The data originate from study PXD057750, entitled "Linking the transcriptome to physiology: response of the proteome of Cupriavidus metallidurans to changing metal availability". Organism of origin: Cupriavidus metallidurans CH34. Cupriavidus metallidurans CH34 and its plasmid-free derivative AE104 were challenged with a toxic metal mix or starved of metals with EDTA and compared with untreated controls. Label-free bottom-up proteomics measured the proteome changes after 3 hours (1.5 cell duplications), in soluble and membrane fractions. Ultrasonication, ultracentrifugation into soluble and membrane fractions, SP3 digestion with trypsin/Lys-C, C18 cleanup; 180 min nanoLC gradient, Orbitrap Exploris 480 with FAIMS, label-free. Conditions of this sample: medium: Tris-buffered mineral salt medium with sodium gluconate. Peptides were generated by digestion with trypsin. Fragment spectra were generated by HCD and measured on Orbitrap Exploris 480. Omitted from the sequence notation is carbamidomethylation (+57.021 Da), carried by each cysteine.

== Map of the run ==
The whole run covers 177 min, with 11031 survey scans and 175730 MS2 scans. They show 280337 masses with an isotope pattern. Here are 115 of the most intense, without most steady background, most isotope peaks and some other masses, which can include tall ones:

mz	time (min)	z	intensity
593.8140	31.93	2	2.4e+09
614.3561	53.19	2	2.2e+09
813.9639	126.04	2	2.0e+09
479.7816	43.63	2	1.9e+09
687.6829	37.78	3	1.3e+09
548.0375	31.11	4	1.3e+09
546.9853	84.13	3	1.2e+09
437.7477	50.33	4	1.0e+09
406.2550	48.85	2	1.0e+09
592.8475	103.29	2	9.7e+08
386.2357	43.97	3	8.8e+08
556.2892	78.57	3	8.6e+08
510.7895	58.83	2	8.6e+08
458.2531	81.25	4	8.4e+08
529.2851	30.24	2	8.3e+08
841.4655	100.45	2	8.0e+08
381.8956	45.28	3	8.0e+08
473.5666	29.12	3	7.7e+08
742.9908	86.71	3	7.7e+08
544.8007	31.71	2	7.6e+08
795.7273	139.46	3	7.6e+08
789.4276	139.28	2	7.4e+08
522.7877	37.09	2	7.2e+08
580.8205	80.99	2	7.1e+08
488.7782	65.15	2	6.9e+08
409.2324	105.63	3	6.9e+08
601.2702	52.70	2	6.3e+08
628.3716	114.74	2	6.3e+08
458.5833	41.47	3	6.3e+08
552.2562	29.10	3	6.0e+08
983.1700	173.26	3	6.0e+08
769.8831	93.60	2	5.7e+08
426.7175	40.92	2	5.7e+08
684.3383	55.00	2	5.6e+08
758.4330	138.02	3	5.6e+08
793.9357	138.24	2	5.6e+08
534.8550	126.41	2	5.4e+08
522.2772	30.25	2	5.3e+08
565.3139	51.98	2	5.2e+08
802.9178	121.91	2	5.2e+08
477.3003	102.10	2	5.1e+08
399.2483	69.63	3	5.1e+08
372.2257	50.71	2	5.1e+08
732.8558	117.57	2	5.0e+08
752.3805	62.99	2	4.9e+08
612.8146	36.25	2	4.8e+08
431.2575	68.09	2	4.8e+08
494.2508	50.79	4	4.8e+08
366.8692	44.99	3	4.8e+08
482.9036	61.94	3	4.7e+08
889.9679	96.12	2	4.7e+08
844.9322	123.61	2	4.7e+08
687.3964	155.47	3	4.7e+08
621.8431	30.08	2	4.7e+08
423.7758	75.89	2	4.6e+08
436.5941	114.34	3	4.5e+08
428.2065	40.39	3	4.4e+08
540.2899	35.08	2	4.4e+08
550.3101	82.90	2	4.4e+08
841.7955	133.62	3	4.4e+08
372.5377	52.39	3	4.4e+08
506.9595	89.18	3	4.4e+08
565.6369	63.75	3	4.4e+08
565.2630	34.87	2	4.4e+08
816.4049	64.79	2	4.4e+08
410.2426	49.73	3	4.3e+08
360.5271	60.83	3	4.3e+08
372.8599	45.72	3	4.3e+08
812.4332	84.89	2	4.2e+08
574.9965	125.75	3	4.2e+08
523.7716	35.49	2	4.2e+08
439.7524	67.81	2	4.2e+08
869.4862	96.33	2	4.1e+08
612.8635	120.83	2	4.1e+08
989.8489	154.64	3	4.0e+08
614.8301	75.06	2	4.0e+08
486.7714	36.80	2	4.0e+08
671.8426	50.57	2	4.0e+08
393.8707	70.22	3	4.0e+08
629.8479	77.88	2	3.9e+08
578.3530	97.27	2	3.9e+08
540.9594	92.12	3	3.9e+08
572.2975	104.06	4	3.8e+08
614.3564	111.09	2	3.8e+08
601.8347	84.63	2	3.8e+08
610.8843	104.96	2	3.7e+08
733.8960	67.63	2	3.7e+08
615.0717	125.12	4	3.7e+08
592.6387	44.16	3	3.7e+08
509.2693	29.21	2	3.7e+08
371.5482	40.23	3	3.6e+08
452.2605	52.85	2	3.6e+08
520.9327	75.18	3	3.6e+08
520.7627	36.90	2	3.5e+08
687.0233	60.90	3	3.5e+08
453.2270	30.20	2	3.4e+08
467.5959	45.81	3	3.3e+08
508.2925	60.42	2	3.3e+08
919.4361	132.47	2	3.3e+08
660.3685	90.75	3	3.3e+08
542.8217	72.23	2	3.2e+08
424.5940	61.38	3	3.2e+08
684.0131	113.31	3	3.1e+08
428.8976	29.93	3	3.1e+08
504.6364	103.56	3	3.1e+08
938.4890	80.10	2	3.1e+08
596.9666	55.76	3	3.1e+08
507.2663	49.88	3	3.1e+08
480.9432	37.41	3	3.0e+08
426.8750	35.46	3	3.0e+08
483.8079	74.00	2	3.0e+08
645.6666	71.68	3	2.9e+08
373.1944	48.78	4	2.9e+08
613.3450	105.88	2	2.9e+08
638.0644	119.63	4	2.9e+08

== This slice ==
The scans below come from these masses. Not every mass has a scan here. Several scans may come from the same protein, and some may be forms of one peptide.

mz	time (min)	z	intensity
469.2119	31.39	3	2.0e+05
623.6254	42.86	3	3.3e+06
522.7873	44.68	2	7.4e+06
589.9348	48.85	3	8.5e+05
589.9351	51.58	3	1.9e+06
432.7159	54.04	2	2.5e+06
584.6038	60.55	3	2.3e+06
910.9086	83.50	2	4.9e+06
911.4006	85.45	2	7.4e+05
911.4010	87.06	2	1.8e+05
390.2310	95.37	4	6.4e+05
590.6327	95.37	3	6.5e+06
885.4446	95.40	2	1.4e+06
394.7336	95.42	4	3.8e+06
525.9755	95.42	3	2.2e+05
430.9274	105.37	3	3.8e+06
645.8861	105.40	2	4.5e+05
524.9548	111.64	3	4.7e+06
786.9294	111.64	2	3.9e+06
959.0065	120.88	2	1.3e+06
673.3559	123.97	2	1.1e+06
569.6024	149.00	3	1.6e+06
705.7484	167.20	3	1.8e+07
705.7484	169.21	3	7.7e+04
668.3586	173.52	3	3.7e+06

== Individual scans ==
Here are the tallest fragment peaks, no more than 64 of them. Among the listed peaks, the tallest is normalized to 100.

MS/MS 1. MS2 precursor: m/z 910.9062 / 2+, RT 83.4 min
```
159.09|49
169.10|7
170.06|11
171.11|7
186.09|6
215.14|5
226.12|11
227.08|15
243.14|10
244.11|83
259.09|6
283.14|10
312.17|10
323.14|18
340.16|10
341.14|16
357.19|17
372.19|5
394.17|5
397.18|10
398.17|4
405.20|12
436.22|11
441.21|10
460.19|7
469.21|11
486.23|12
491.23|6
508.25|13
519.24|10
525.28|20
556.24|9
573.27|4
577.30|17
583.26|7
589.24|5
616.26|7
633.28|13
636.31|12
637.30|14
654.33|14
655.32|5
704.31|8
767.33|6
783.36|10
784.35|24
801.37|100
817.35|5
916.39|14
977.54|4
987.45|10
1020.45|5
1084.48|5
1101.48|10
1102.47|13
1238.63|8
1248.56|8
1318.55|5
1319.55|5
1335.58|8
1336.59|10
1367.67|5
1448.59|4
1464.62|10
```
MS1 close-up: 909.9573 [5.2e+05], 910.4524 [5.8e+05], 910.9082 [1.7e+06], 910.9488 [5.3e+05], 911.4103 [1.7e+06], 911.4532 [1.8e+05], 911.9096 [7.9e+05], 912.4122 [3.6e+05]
Top hit: WGIESFNADPANNKEE
Confidence in the match: 0.99
Close rivals: none found
Protein: Molybdopterin synthase catalytic subunit (moaE, Q1LLY5)
Explained peaks: immonium W = 159.09 | int. PA = 169.10 | int. GI = 171.11 | int. NA = 186.09 | b2 = 244.11 | y2-H2O = 259.09 | int. PAN = 283.14 | b3 = 357.19 | int. NKE = 372.19 | int. PANN = 397.18 | y3 = 405.20 | b4 = 486.23 | y4 = 519.24 | int. PANNK = 525.28 | b5 = 573.27 | y5-NH3 = 616.26 | y5 = 633.28 | y6 = 704.31 | y7-H2O = 783.36 | y7-NH3 = 784.35 | y7 = 801.37 | b7-NH3 = 817.35 | y8 = 916.39 | y9 = 987.45 | b9 = 1020.45 | y10 = 1101.48 | y11 = 1248.56 | y12-NH3 = 1318.55 | y12-NH3 iso1 = 1319.55 | y12 = 1335.58 | y12 iso1 = 1336.59 | y13 = 1464.62

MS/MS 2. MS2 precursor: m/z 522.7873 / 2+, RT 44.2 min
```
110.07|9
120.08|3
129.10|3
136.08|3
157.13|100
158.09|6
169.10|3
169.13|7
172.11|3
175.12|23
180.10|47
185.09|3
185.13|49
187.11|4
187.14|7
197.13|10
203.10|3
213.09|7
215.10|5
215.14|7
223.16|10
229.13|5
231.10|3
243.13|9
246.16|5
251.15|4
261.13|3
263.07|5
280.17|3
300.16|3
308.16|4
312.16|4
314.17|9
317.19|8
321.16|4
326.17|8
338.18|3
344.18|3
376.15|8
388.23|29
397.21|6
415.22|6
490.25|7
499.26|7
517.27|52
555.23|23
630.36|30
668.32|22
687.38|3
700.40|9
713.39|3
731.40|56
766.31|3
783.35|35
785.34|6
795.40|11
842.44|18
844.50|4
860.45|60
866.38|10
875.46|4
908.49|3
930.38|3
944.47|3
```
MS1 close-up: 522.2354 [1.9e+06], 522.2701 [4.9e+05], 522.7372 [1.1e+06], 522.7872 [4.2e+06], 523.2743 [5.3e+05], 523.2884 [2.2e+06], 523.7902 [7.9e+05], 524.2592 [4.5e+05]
Top hit: ALETIEAAAR
Confidence in the match: 0.99
Close rivals: none found
Protein: Molybdopterin synthase catalytic subunit (moaE, Q1LLY5)
Explained peaks: a2 = 157.13 | y1-NH3 = 158.09 | y1 = 175.12 | b2 = 185.13 | int. TI-CO = 187.14 | int. TI-H2O = 197.13 | int. ET-CO = 203.10 | int. ET-H2O = 213.09 | int. TI = 215.14 | y2-NH3 = 229.13 | int. ET = 231.10 | int. LE = 243.13 | y2 = 246.16 | y3-NH3 = 300.16 | b3 = 314.17 | y3 = 317.19 | int. LET-H2O = 326.17 | int. LET = 344.18 | y4 = 388.23 | b4-H2O = 397.21 | b4 = 415.22 | y5-H2O = 499.26 | y5 = 517.27 | y6 = 630.36 | y7-H2O = 713.39 | y7 = 731.40 | y8-H2O = 842.44 | y8 = 860.45
Probably co-isolated: LM[Oxidation]DLGCYR (2+), giving b2 = 261.13 | y2 = 338.18 | b3 = 376.15 | y4 = 555.23 | y5 = 668.32 | y6 = 783.35 | y7 = 930.38

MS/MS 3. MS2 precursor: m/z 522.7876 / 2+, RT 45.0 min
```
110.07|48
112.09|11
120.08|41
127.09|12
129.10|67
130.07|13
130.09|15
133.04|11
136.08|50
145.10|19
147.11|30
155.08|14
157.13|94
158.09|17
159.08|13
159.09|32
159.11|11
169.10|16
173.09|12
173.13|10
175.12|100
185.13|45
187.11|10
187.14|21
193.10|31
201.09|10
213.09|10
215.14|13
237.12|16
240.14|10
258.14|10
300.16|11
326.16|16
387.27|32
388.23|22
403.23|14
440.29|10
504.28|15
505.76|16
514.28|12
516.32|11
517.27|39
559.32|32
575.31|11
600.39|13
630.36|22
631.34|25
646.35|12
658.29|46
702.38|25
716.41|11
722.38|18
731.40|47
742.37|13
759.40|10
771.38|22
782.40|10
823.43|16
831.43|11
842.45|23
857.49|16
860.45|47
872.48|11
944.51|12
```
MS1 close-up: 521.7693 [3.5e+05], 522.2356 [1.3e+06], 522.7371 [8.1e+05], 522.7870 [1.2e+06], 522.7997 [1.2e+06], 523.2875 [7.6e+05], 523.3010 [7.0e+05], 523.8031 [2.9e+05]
The same precursor as scan 2. Recurring here: that scan's b2, y1, y4, y5, y6, y7 and y8.
Top hit: ALETIEAAAR
Confidence in the match: 0.99
Close rivals: none found
Protein: Molybdopterin synthase catalytic subunit (moaE, Q1LLY5)
Explained peaks: immonium R-NH3 = 112.09 | a2 = 157.13 | y1-NH3 = 158.09 | y1 = 175.12 | b2 = 185.13 | y4 = 388.23 | p-NH3++ = 514.28 | y5 = 517.27 | y6 = 630.36 | y7 = 731.40 | y8 = 860.45

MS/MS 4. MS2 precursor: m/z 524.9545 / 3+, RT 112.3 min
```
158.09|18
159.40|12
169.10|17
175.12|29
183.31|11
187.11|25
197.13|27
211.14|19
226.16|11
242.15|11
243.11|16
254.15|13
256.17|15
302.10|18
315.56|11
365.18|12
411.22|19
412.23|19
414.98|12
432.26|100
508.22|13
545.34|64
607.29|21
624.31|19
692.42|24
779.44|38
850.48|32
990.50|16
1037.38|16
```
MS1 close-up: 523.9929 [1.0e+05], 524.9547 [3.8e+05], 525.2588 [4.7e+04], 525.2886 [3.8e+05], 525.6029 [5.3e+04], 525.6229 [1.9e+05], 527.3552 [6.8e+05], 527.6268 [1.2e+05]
Top hit: AGNPGVGAVASFIGTVR
Confidence in the match: 0.99
Close rivals: none found
Protein: Molybdopterin synthase catalytic subunit (moaE, Q1LLY5)
Explained peaks: y1-NH3 = 158.09 | y1 = 175.12 | int. AVA = 242.15 | b3 = 243.11 | int. PGV = 254.15 | y4 = 432.26 | y5 = 545.34 | b8-NH3 = 607.29 | b8 = 624.31 | y6 = 692.42 | y7 = 779.44 | y8 = 850.48

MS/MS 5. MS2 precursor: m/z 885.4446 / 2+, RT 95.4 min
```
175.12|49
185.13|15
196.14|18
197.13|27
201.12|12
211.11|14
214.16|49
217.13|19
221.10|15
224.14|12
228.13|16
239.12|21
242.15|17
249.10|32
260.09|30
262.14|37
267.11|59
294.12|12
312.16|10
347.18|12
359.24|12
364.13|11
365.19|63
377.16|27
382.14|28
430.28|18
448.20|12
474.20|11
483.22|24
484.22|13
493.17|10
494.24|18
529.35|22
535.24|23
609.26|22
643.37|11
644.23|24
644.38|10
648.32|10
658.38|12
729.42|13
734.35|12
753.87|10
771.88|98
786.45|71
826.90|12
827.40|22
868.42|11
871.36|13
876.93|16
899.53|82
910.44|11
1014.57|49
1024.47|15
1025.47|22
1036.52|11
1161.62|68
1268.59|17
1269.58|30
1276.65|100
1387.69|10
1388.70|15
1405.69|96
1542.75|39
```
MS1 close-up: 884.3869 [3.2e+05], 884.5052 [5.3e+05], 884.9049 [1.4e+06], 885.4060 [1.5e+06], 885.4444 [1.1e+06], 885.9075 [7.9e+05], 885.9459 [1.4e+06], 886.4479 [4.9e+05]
Top hit: VQHEDFDLGAEVAALR
Confidence in the match: 0.99
Close rivals: none found
Protein: Molybdopterin synthase catalytic subunit (moaE, Q1LLY5)
Explained peaks: y1 = 175.12 | int. AL = 185.13 | b2-NH3 = 211.11 | b2 = 228.13 | int. HE-CO = 239.12 | int. LGA = 242.15 | int. HE-H2O = 249.10 | int. HE = 267.11 | b3-H2O = 347.18 | y3 = 359.24 | int. HED-H2O = 364.13 | b3 = 365.19 | int. HED = 382.14 | y4 = 430.28 | b8-NH3++ = 484.22 | b4 = 494.24 | y5 = 529.35 | b5 = 609.26 | y6 = 658.38 | y7 = 729.42 | y14++ = 771.88 | y8 = 786.45 | y15-H2O++ = 826.90 | y15-NH3++ = 827.40 | b7 = 871.36 | p-NH3++ = 876.93 | y9 = 899.53 | y10 = 1014.57 | y11 = 1161.62 | y12 = 1276.65 | y13-H2O = 1387.69 | y13-H2O iso1 = 1388.70 | y13 = 1405.69 | y14 = 1542.75

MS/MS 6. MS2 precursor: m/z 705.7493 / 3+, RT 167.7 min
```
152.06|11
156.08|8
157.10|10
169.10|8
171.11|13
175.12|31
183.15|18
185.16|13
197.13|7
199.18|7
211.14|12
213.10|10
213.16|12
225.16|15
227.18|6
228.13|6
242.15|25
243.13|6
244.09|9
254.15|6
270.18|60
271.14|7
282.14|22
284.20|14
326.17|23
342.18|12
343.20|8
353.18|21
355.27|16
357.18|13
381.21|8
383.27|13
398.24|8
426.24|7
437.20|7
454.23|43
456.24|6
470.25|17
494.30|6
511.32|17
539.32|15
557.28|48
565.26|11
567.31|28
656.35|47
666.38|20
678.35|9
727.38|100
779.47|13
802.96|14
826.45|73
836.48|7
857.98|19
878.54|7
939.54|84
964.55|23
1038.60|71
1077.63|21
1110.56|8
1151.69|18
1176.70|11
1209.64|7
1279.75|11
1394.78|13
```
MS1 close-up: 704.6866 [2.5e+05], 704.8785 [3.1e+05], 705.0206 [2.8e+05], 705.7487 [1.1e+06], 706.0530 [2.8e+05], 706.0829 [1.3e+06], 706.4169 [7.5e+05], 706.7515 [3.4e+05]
Top hit: VGLLQPLDQIVLVAVSSAHR
Confidence in the match: 0.99
Close rivals: none found
Protein: Molybdopterin synthase catalytic subunit (moaE, Q1LLY5)
Explained peaks: b2 = 157.10 | int. GL = 171.11 | y1 = 175.12 | int. PL-CO = 183.15 | int. IV-CO = 185.16 | int. LL-CO = 199.18 | int. PL = 211.14 | int. IV = 213.16 | int. LL = 227.18 | int. LQ = 242.15 | int. DQ = 244.09 | b3 = 270.18 | int. GLL = 284.20 | int. PLD = 326.17 | a4 = 355.27 | int. LDQ = 357.18 | b4 = 383.27 | int. QPLD = 454.23 | int. DQIV = 456.24 | y4 = 470.25 | b5-NH3 = 494.30 | b5 = 511.32 | y5 = 557.28 | int. PLDQI = 567.31 | y6 = 656.35 | int. PLDQIV = 666.38 | y7 = 727.38 | y15++ = 802.96 | y8 = 826.45 | b8 = 836.48 | y16-H2O++ = 857.98 | y9 = 939.54 | b9 = 964.55 | y10 = 1038.60 | b10 = 1077.63 | y11 = 1151.69 | b11 = 1176.70 | y12 = 1279.75 | y13 = 1394.78

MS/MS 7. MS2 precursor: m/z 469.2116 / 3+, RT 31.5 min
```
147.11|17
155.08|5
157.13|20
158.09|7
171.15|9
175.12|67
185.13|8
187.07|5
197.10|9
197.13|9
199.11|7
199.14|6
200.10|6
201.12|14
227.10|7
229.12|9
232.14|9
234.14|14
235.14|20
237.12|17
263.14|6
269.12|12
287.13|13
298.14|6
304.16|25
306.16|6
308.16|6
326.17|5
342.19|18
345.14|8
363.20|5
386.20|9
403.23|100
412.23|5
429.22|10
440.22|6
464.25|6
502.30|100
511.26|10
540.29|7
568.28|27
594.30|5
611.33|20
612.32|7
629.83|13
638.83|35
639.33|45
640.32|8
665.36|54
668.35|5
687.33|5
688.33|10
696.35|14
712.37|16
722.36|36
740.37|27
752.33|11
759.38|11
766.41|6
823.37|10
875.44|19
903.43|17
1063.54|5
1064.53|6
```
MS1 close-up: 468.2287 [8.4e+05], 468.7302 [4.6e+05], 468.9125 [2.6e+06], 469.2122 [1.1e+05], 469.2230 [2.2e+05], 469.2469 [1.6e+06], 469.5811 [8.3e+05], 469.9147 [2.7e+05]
Top hit: unassigned

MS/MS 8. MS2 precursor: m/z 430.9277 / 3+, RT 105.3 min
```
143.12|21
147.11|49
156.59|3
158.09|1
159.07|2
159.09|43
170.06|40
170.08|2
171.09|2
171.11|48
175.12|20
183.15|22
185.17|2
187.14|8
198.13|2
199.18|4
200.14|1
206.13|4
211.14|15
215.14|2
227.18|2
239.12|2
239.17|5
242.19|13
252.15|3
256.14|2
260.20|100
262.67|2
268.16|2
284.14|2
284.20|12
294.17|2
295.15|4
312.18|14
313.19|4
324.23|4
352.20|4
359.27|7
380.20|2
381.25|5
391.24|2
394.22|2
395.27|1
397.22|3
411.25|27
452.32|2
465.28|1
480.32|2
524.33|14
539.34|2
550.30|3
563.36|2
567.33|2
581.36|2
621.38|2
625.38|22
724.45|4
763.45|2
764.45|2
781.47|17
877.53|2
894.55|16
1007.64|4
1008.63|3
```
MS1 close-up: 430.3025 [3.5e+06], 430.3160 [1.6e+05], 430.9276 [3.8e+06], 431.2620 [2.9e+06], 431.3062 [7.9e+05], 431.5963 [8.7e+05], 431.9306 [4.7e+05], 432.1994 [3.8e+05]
Top hit: WPLLGVTIVHR
Confidence in the match: 0.99
Close rivals: none found
Protein: Molybdopterin synthase catalytic subunit (moaE, Q1LLY5)
Explained peaks: y2++ = 156.59 | y1-NH3 = 158.09 | immonium W = 159.09 | y1 = 175.12 | y3++ = 206.13 | a2 = 256.14 | y4++ = 262.67 | b2 = 284.14 | int. LLG = 284.20 | y2-H2O = 294.17 | y2-NH3 = 295.15 | y2 = 312.18 | y5++ = 313.19 | int. PLL = 324.23 | int. PLLG = 381.25 | y7++ = 391.24 | y3-NH3 = 394.22 | b3 = 397.22 | y3 = 411.25 | int. PLLGV = 480.32 | y4 = 524.33 | a5 = 539.34 | b5 = 567.33 | int. PLLGVT = 581.36 | y5 = 625.38 | y6 = 724.45 | y7-H2O = 763.45 | y7-NH3 = 764.45 | y7 = 781.47 | y8-NH3 = 877.53 | y8 = 894.55 | y9 = 1007.64

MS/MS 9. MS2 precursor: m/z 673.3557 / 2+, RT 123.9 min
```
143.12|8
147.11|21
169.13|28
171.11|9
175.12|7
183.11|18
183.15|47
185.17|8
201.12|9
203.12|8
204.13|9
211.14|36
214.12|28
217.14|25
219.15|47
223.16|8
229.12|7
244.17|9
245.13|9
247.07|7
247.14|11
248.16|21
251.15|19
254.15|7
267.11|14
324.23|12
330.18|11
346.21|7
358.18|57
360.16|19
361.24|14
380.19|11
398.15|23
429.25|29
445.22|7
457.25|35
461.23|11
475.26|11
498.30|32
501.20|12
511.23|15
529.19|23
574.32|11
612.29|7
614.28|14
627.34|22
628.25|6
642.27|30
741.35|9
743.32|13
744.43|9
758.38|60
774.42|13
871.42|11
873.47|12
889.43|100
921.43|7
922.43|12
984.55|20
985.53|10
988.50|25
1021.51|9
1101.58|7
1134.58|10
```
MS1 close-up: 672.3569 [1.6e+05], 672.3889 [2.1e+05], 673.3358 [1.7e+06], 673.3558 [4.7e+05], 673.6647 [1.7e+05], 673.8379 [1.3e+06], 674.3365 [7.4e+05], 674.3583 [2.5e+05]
Top hit: unassigned

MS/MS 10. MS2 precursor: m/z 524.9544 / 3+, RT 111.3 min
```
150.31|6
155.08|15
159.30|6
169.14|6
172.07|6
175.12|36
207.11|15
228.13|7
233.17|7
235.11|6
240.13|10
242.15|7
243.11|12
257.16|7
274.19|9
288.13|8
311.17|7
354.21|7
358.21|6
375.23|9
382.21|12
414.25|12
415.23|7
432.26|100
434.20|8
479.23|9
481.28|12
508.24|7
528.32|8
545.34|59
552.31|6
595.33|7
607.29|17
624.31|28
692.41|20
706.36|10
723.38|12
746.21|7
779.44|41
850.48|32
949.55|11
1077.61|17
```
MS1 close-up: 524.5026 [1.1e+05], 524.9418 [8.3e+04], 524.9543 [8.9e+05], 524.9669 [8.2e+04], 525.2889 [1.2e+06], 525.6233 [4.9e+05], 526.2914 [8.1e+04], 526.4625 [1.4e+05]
The same precursor as scan 4. Shared peaks include scan 4's b3, b8, y1, y4, y5, y6, y7 and y8.
Top hit: AGNPGVGAVASFIGTVR
Confidence in the match: 0.99
Close rivals: none found
Protein: Molybdopterin synthase catalytic subunit (moaE, Q1LLY5)
Explained peaks: int. PG = 155.08 | int. GN = 172.07 | y1 = 175.12 | int. SF-CO = 207.11 | int. VGA = 228.13 | int. SF = 235.11 | int. AVA = 242.15 | b3 = 243.11 | y2-NH3 = 257.16 | y2 = 274.19 | int. PGVG = 311.17 | y3-NH3 = 358.21 | y3 = 375.23 | int. PGVGA = 382.21 | y4-H2O = 414.25 | y4-NH3 = 415.23 | y4 = 432.26 | b6-NH3 = 479.23 | int. PGVGAV = 481.28 | y5-NH3 = 528.32 | y5 = 545.34 | b8-NH3 = 607.29 | b8 = 624.31 | y6 = 692.41 | b9-NH3 = 706.36 | b9 = 723.38 | y7 = 779.44 | y8 = 850.48 | y9 = 949.55 | y11 = 1077.61

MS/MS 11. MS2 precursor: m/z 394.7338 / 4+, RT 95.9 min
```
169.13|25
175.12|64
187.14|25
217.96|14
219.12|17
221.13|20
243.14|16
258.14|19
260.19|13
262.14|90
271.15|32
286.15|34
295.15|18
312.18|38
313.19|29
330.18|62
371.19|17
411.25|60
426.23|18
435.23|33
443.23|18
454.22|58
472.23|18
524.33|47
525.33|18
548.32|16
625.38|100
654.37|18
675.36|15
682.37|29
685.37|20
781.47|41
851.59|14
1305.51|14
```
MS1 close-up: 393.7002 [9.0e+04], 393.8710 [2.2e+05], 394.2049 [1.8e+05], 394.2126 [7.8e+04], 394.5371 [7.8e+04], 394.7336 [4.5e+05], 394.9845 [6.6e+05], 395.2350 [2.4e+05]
Against scan 8, the neutral mass is about 285.14 Da heavier. Shared peaks include that scan's y1, y2, y3, y4, y5, y5++ and y7. Moved by the same mass: scan 8's b3 to 682.37 (b5 here).
Top hit: ERWPLLGVTIVHR
Confidence in the match: 0.99
Close rivals: none found
Protein: Molybdopterin synthase catalytic subunit (moaE, Q1LLY5)
Explained peaks: y1 = 175.12 | int. GVT = 258.14 | b2 = 286.15 | y2-NH3 = 295.15 | y2 = 312.18 | y5++ = 313.19 | y3 = 411.25 | b3-H2O = 454.22 | b3 = 472.23 | y4 = 524.33 | y5 = 625.38 | a5 = 654.37 | b5 = 682.37 | y7 = 781.47

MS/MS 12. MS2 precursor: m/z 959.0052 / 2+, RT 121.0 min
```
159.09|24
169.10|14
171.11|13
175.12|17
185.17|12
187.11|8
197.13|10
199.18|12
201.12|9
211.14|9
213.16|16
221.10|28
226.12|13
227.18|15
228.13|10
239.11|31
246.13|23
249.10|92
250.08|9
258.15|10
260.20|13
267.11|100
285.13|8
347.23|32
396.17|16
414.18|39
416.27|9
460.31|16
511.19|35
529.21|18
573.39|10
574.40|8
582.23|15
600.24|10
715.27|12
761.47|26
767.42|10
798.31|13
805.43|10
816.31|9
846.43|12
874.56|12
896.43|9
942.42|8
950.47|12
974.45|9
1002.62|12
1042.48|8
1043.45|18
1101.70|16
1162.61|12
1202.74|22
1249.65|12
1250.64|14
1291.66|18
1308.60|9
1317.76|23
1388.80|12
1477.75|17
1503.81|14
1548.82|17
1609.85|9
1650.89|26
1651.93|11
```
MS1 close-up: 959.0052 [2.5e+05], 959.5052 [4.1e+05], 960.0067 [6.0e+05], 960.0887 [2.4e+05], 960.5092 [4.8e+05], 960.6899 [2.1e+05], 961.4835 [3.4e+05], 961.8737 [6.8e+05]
Top hit: not identified

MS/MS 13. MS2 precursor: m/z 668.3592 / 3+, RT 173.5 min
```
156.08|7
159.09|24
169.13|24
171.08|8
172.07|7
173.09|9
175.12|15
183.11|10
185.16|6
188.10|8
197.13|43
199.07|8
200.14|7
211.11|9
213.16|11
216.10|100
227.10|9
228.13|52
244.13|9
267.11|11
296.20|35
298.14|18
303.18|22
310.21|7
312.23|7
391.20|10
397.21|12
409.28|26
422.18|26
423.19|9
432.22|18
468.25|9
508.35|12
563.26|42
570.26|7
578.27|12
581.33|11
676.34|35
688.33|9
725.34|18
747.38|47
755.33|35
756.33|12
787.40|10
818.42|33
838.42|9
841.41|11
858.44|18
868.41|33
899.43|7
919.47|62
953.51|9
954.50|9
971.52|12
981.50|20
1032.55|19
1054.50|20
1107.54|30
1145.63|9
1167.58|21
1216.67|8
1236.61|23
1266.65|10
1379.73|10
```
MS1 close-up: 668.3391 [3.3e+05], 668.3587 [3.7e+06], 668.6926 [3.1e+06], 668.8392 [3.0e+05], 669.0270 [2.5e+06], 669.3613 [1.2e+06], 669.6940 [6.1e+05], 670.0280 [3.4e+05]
Top hit: LNYPEAVALITAAIMEGAR
Confidence in the match: 0.99
Close rivals: none found
Protein: Urease subunit gamma (ureA, Q1LPT2)
Explained peaks: y1 = 175.12 | a2 = 200.14 | b2-NH3 = 211.11 | b2 = 228.13 | int. TAA = 244.13 | int. PEA = 298.14 | y3 = 303.18 | b3 = 391.20 | int. PEAV = 397.21 | y4 = 432.22 | int. PEAVA = 468.25 | y5 = 563.26 | int. PEAVAL = 581.33 | y6 = 676.34 | b6 = 688.33 | y7 = 747.38 | b7 = 787.40 | y8 = 818.42 | b8-NH3 = 841.41 | b8 = 858.44 | y9 = 919.47 | b9-H2O = 953.51 | b9-NH3 = 954.50 | b9 = 971.52 | y10 = 1032.55 | y11 = 1145.63 | y12 = 1216.67

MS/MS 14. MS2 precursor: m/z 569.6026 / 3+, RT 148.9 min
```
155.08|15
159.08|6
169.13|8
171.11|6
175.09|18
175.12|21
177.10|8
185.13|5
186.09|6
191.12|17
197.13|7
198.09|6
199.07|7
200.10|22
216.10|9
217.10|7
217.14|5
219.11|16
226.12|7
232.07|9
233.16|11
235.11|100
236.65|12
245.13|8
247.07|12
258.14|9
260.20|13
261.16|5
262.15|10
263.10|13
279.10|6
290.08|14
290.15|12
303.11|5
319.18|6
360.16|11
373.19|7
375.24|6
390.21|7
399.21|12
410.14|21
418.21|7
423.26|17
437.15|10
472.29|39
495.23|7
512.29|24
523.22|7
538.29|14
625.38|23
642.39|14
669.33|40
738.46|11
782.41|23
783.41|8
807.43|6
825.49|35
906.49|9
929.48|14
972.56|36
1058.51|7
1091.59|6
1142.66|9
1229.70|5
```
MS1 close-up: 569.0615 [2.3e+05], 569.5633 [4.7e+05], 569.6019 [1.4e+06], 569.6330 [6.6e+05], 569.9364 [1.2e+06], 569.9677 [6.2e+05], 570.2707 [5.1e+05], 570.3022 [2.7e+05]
Top hit: GAAFAACEFIMDYLK
Confidence in the match: 0.99
Close rivals: none found
Protein: Molybdopterin synthase catalytic subunit (moaE, Q1LLY5)
Explained peaks: b3 = 200.10 | y2 = 260.20 | a5 = 390.21 | b5 = 418.21 | y3 = 423.26 | y4 = 538.29 | y5 = 669.33 | y6 = 782.41 | y7 = 929.48 | y8 = 1058.51
Probably co-isolated: DFSGASGLFSIILHSR (3+), giving y1 = 175.12 | y2 = 262.15 | b2 = 263.10 | y3 = 399.21 | y4 = 512.29 | y5 = 625.38 | y6 = 738.46 | y7 = 825.49 | y8 = 972.56 | y10 = 1142.66 | y11 = 1229.70

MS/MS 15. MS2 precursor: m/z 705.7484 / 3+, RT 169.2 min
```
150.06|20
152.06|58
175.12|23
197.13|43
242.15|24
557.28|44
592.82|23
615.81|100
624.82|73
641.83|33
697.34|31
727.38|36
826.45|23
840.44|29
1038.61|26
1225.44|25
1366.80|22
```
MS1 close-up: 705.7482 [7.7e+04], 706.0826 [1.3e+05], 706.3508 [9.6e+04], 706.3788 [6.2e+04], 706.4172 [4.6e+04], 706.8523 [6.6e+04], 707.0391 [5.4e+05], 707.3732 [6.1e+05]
Same precursor as scan 6. Shared peaks include that scan's y1, y5, y7, y8 and y10.
Top hit: VGLLQPLDQIVLVAVSSAHR
Confidence in the match: 0.90
Close rivals: none found
Protein: Molybdopterin synthase catalytic subunit (moaE, Q1LLY5)
Explained peaks: y1 = 175.12 | y5 = 557.28 | y7 = 727.38 | y8 = 826.45 | y10 = 1038.61

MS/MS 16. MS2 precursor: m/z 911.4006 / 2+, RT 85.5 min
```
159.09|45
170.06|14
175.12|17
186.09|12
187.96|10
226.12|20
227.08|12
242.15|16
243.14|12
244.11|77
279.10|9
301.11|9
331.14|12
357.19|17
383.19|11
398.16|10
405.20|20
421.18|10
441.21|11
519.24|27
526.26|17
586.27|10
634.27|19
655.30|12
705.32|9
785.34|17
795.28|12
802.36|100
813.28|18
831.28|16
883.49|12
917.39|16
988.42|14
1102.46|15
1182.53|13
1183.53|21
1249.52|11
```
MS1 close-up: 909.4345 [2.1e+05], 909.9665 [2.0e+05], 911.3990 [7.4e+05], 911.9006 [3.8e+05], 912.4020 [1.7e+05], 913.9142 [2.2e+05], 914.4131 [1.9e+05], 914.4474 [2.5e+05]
Relative to scan 1, the neutral mass is about 0.99 Da heavier. The peaks in common include scan 1's b2, b3, y3 and y4. Moved by the same mass: that scan's y5 to 634.27, y7 to 802.36, y8 to 917.39, y9 to 988.42, y10 to 1102.46.
Top hit: WGIESFNADPAN[Deamidated]NKEE
Confidence in the match: 0.70
Close rivals: WGIESFNADPANN[Deamidated]KEE (prob. 0.25)
The peaks do not settle the modification site.
Protein: Molybdopterin synthase catalytic subunit (moaE, Q1LLY5)
Explained peaks (first sequence): immonium W = 159.09 | int. NA = 186.09 | b2 = 244.11 | int. NAD = 301.11 | b3 = 357.19 | int. NADP = 398.16 | y3 = 405.20 | y4 = 519.24 | int. PAN[Deamidated]NK = 526.26 | y5 = 634.27 | int. PAN[Deamidated]NKE = 655.30 | y7 = 802.36 | y8 = 917.39 | y9 = 988.42 | y10 = 1102.46 | y11 = 1249.52

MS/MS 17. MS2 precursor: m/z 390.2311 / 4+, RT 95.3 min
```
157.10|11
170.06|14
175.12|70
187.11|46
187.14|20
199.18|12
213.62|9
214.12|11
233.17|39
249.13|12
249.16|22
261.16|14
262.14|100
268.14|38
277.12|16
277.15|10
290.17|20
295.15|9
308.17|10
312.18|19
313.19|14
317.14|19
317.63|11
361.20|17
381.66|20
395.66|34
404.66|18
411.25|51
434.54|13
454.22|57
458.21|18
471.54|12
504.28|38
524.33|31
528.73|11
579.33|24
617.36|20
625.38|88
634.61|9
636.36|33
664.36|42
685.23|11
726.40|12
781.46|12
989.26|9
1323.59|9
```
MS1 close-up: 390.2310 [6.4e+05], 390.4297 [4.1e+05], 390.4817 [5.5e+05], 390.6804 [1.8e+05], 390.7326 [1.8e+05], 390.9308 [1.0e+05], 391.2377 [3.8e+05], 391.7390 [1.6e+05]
Against scan 11, this peptide measures about 18.01 Da lighter. The peaks in common include that scan's y1, y2, y3, y4, y5, y5++ and y7. Moved by the same mass: that scan's b2 to 268.14, b3 to 454.22, b5 to 664.36.
Top hit: [Glu->pyro-Glu]-ERWPLLGVTIVHR
Confidence in the match: 0.65
Close rivals: none found
Protein: Molybdopterin synthase catalytic subunit (moaE, Q1LLY5), if the peptide is right
Explained peaks: y1 = 175.12 | y7+++ = 261.16 | b2 = 268.14 | y2-NH3 = 295.15 | y2 = 312.18 | y5++ = 313.19 | y3 = 411.25 | b3 = 454.22 | y4 = 524.33 | y5 = 625.38 | a5 = 636.36 | b5 = 664.36 | y7 = 781.46

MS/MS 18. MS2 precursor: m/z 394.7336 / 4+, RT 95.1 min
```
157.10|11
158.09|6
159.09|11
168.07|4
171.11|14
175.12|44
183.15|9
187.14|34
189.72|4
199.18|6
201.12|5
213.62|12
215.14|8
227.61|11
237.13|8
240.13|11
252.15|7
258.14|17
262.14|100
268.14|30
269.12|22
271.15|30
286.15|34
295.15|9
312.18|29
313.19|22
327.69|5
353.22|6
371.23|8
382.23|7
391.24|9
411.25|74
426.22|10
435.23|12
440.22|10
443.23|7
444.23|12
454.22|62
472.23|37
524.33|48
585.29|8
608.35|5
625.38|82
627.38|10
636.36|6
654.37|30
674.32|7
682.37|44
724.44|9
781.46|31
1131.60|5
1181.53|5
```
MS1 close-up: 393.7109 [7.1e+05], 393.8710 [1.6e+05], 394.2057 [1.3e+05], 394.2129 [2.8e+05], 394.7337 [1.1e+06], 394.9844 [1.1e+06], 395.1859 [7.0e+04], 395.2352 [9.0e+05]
Same precursor as scan 11. The peaks in common include that scan's b5, y1, y2, y3, y4, y5, y5++ and y7.
Top hit: ERWPLLGVTIVHR
Confidence in the match: 0.99
Close rivals: none found
Protein: Molybdopterin synthase catalytic subunit (moaE, Q1LLY5)
Explained peaks: int. GV = 157.10 | y1-NH3 = 158.09 | immonium W = 159.09 | int. LG = 171.11 | y1 = 175.12 | int. TI-CO = 187.14 | int. VT = 201.12 | int. TI = 215.14 | b3-H2O++ = 227.61 | int. VH = 237.13 | int. GVT-H2O = 240.13 | int. GVT = 258.14 | b2-H2O = 268.14 | b2-NH3 = 269.12 | b2 = 286.15 | y2-NH3 = 295.15 | y2 = 312.18 | y5++ = 313.19 | int. LGVT = 371.23 | y7-H2O++ = 382.23 | y7++ = 391.24 | y3 = 411.25 | a3 = 444.23 | b3-H2O = 454.22 | b3 = 472.23 | y4 = 524.33 | y5-NH3 = 608.35 | y5 = 625.38 | a5 = 654.37 | b5 = 682.37 | y6 = 724.44 | y7 = 781.46

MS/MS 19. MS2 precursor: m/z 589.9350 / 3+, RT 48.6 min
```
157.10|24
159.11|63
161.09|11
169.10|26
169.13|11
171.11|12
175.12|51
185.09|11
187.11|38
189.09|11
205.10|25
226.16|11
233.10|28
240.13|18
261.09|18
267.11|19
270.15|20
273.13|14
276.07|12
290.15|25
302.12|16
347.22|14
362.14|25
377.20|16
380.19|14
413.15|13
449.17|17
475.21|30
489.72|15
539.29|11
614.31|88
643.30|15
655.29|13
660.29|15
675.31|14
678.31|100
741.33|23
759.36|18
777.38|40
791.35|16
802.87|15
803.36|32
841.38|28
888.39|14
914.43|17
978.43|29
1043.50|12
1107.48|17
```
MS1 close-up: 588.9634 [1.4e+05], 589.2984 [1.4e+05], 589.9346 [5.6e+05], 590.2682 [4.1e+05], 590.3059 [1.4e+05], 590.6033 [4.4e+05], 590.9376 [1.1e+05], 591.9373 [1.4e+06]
Top hit: VSTMELEHYPGM[Oxidation]TEK
Confidence in the match: 0.99
Close rivals: none found
Protein: Molybdopterin synthase catalytic subunit (moaE, Q1LLY5)
Explained peaks: a2 = 159.11 | b2-H2O = 169.10 | b2 = 187.11 | b3-H2O = 270.15 | int. TME = 362.14 | y3 = 377.20 | int. LEH = 380.19 | int. STME = 449.17 | y8++ = 489.72 | y6-CH4SO = 614.31 | b6-H2O = 643.30 | y11++ = 675.31 | y6 = 678.31 | y7-CH4SO = 777.38 | y13++ = 791.35 | y7 = 841.38 | y8 = 978.43 | y9 = 1107.48

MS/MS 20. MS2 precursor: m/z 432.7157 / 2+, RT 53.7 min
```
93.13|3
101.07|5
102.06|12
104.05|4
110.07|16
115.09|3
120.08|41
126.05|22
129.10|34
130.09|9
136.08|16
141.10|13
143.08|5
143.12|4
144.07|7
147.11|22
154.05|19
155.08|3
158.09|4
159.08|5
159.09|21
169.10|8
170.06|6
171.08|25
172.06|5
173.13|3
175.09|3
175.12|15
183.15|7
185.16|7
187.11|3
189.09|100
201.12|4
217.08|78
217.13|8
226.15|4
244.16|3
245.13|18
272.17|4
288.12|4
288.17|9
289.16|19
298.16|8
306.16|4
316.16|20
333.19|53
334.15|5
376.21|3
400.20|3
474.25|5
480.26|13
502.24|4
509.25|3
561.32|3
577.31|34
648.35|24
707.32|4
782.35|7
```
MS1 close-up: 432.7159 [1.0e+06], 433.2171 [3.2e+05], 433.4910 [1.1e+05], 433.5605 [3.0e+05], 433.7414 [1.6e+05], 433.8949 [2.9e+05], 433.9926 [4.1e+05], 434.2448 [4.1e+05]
Top hit: SEAPFWK
Confidence in the match: 0.98
Close rivals: none found
Protein: Molybdopterin synthase catalytic subunit (moaE, Q1LLY5)
Explained peaks: immonium E = 102.06 | immonium F = 120.08 | y1-H2O = 129.10 | y1-NH3 = 130.09 | int. AP-CO = 141.10 | y1 = 147.11 | immonium W = 159.09 | int. AP = 169.10 | a2 = 189.09 | b2 = 217.08 | int. PF-CO = 217.13 | int. PF = 245.13 | b3 = 288.12 | y4++ = 289.16 | int. FW-CO = 306.16 | y2-NH3 = 316.16 | y2 = 333.19 | int. FW = 334.15 | y3 = 480.26 | int. APFW = 502.24 | y4 = 577.31 | y5 = 648.35

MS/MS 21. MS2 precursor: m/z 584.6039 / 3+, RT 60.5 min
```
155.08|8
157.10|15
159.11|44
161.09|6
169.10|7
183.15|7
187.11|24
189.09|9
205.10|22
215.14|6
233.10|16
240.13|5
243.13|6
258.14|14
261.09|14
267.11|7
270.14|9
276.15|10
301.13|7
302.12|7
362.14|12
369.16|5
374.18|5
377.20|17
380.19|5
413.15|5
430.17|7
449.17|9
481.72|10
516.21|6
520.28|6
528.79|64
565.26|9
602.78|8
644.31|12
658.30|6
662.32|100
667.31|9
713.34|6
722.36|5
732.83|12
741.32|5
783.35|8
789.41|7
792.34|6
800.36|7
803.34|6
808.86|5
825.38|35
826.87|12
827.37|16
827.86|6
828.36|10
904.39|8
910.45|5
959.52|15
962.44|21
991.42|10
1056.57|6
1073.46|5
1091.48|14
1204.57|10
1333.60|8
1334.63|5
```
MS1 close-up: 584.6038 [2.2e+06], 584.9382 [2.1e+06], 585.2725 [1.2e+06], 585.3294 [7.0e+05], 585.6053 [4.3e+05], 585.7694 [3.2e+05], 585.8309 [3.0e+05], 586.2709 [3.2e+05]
Relative to scan 19, the neutral mass is about 15.99 Da lighter. Shared peaks include scan 19's b2 and y3. Moved by the same mass, divided by the ion's charge: scan 19's y6 to 662.32, y7 to 825.38, y8 to 962.44, y8++ to 481.72, y9 to 1091.48.
Top hit: VSTMELEHYPGMTEK
Confidence in the match: 0.99
Close rivals: none found
Protein: Molybdopterin synthase catalytic subunit (moaE, Q1LLY5)
Explained peaks: int. PG = 155.08 | a2 = 159.11 | int. ST-CO = 161.09 | b2-H2O = 169.10 | b2 = 187.11 | int. ST = 189.09 | int. TM-CO = 205.10 | int. EL-CO = 215.14 | int. TM = 233.10 | int. EL = 243.13 | y2-H2O = 258.14 | int. ME = 261.09 | int. EH = 267.11 | b3-H2O = 270.14 | y2 = 276.15 | int. HY = 301.13 | int. TME = 362.14 | int. MEL = 374.18 | y3 = 377.20 | int. LEH = 380.19 | int. EHY = 430.17 | int. STME = 449.17 | y8++ = 481.72 | int. PGMTE = 516.21 | y5 = 565.26 | y10++ = 602.78 | y6-H2O = 644.31 | y11-H2O++ = 658.30 | y6 = 662.32 | y11++ = 667.31 | y12++ = 732.83 | y13++ = 783.35 | b14++ = 803.34 | y7 = 825.38 | y14++ = 826.87 | y14++ iso1 = 827.37 | y8 = 962.44 | y9-H2O = 1073.46 | y9 = 1091.48 | y10 = 1204.57 | y11 = 1333.60

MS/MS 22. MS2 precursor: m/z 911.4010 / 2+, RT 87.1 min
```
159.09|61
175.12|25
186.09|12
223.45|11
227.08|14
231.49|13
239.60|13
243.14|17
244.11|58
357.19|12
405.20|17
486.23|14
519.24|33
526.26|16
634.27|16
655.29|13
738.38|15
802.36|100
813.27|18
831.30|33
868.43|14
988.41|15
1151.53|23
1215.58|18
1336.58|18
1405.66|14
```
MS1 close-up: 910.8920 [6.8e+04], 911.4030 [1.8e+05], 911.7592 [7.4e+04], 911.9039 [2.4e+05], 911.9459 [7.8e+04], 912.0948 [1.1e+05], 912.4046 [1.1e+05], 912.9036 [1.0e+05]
Compared with scan 1, the neutral mass is about 0.99 Da heavier. The peaks in common include that scan's b2, b3, b4, y3 and y4. Shifted by that mass: scan 1's y5 to 634.27, y7 to 802.36, y12 to 1336.58.
Top hit: WGIESFNADPAN[Deamidated]NKEE
Confidence in the match: 0.70
Close rivals: WGIESFNADPANN[Deamidated]KEE (prob. 0.30)
The peaks do not settle the modification site.
Protein: Molybdopterin synthase catalytic subunit (moaE, Q1LLY5)
Explained peaks (first sequence): immonium W = 159.09 | int. IE = 243.14 | b2 = 244.11 | b3 = 357.19 | y3 = 405.20 | b4 = 486.23 | y4 = 519.24 | int. PAN[Deamidated]NK = 526.26 | y5 = 634.27 | y7 = 802.36 | y9 = 988.41 | y12 = 1336.58

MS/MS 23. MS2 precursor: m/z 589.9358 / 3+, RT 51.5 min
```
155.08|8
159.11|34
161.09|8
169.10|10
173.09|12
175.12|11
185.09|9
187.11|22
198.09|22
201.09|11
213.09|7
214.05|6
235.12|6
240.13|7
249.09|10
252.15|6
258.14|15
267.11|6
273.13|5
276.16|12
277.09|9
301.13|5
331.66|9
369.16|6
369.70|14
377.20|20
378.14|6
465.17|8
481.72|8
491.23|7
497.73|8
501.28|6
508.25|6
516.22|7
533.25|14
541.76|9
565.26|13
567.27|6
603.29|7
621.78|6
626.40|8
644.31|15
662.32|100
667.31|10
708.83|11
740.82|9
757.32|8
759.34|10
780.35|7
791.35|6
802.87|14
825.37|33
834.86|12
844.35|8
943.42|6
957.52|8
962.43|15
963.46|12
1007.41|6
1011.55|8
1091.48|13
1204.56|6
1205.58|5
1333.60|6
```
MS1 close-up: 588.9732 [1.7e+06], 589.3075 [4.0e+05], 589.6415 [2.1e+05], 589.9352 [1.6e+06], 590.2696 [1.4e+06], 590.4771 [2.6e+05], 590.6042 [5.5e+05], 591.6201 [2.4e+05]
Same precursor as scan 19, but 3 min later. A modification may sit on another residue here, which would move the fragments between the two sites. Recurring here: scan 19's b2, y3 and y13++.
Top hit: VSTM[Oxidation]ELEHYPGMTEK
Confidence in the match: 0.99
Close rivals: none found
Protein: Molybdopterin synthase catalytic subunit (moaE, Q1LLY5)
Explained peaks: int. PG = 155.08 | a2 = 159.11 | b2-H2O = 169.10 | b2 = 187.11 | int. TM[Oxidation] = 249.09 | y2-H2O = 258.14 | int. EH = 267.11 | int. HY-CO = 273.13 | y2 = 276.16 | int. M[Oxidation]E = 277.09 | int. HY = 301.13 | y6++ = 331.66 | y3 = 377.20 | int. STM[Oxidation]E = 465.17 | y8++ = 481.72 | y4 = 508.25 | y5 = 565.26 | b11-H2O++ = 621.78 | y6-H2O = 644.31 | y6 = 662.32 | y11++ = 667.31 | y12-CH4SO++ = 708.83 | y12++ = 740.82 | y13-CH4SO++ = 759.34 | y13++ = 791.35 | y14-CH4SO++ = 802.87 | y7 = 825.37 | y14++ = 834.86 | b8 = 943.42 | y8 = 962.43 | y9 = 1091.48 | y10 = 1204.56 | y11 = 1333.60

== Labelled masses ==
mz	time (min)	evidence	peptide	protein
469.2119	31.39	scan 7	unknown	-
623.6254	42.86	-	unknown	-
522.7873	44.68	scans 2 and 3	ALETIEAAAR	moaE
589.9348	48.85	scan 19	VSTMELEHYPGM[Oxidation]TEK	moaE
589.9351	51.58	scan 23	VSTM[Oxidation]ELEHYPGMTEK	moaE
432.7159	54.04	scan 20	SEAPFWK	moaE
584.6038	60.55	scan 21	VSTMELEHYPGMTEK	moaE
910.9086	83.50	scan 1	WGIESFNADPANNKEE	moaE
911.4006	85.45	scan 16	WGIESFNADPAN[Deamidated]NKEE (site uncertain)	moaE
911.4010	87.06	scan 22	WGIESFNADPAN[Deamidated]NKEE (site uncertain)	moaE
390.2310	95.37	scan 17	[Glu->pyro-Glu]-ERWPLLGVTIVHR (uncertain)	moaE, if the peptide is right
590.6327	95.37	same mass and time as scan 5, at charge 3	VQHEDFDLGAEVAALR	moaE
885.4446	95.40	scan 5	VQHEDFDLGAEVAALR	moaE
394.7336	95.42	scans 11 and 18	ERWPLLGVTIVHR	moaE
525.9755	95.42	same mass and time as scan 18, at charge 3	ERWPLLGVTIVHR	moaE
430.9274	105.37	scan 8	WPLLGVTIVHR	moaE
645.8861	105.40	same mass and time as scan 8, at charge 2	WPLLGVTIVHR	moaE
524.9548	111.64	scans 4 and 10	AGNPGVGAVASFIGTVR	moaE
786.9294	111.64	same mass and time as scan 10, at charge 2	AGNPGVGAVASFIGTVR	moaE
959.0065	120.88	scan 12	unknown	-
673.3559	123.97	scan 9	unknown	-
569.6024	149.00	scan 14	GAAFAACEFIMDYLK	moaE
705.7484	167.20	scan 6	VGLLQPLDQIVLVAVSSAHR	moaE
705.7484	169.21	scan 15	VGLLQPLDQIVLVAVSSAHR	moaE
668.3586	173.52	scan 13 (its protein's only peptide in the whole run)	LNYPEAVALITAAIMEGAR	ureA (rests on one peptide)

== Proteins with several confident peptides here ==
- Scans 1, 2, 3, 4, 5, 6, 8, 10, 11, 14, 15, 16, 18, 19, 20, 21, 22 and 23: 10 peptides of Molybdopterin synthase catalytic subunit (moaE, Q1LLY5). These scans cover residues 5-37, 45-124 and 148-163 of its 163 residues. Scan 17 may belong here too.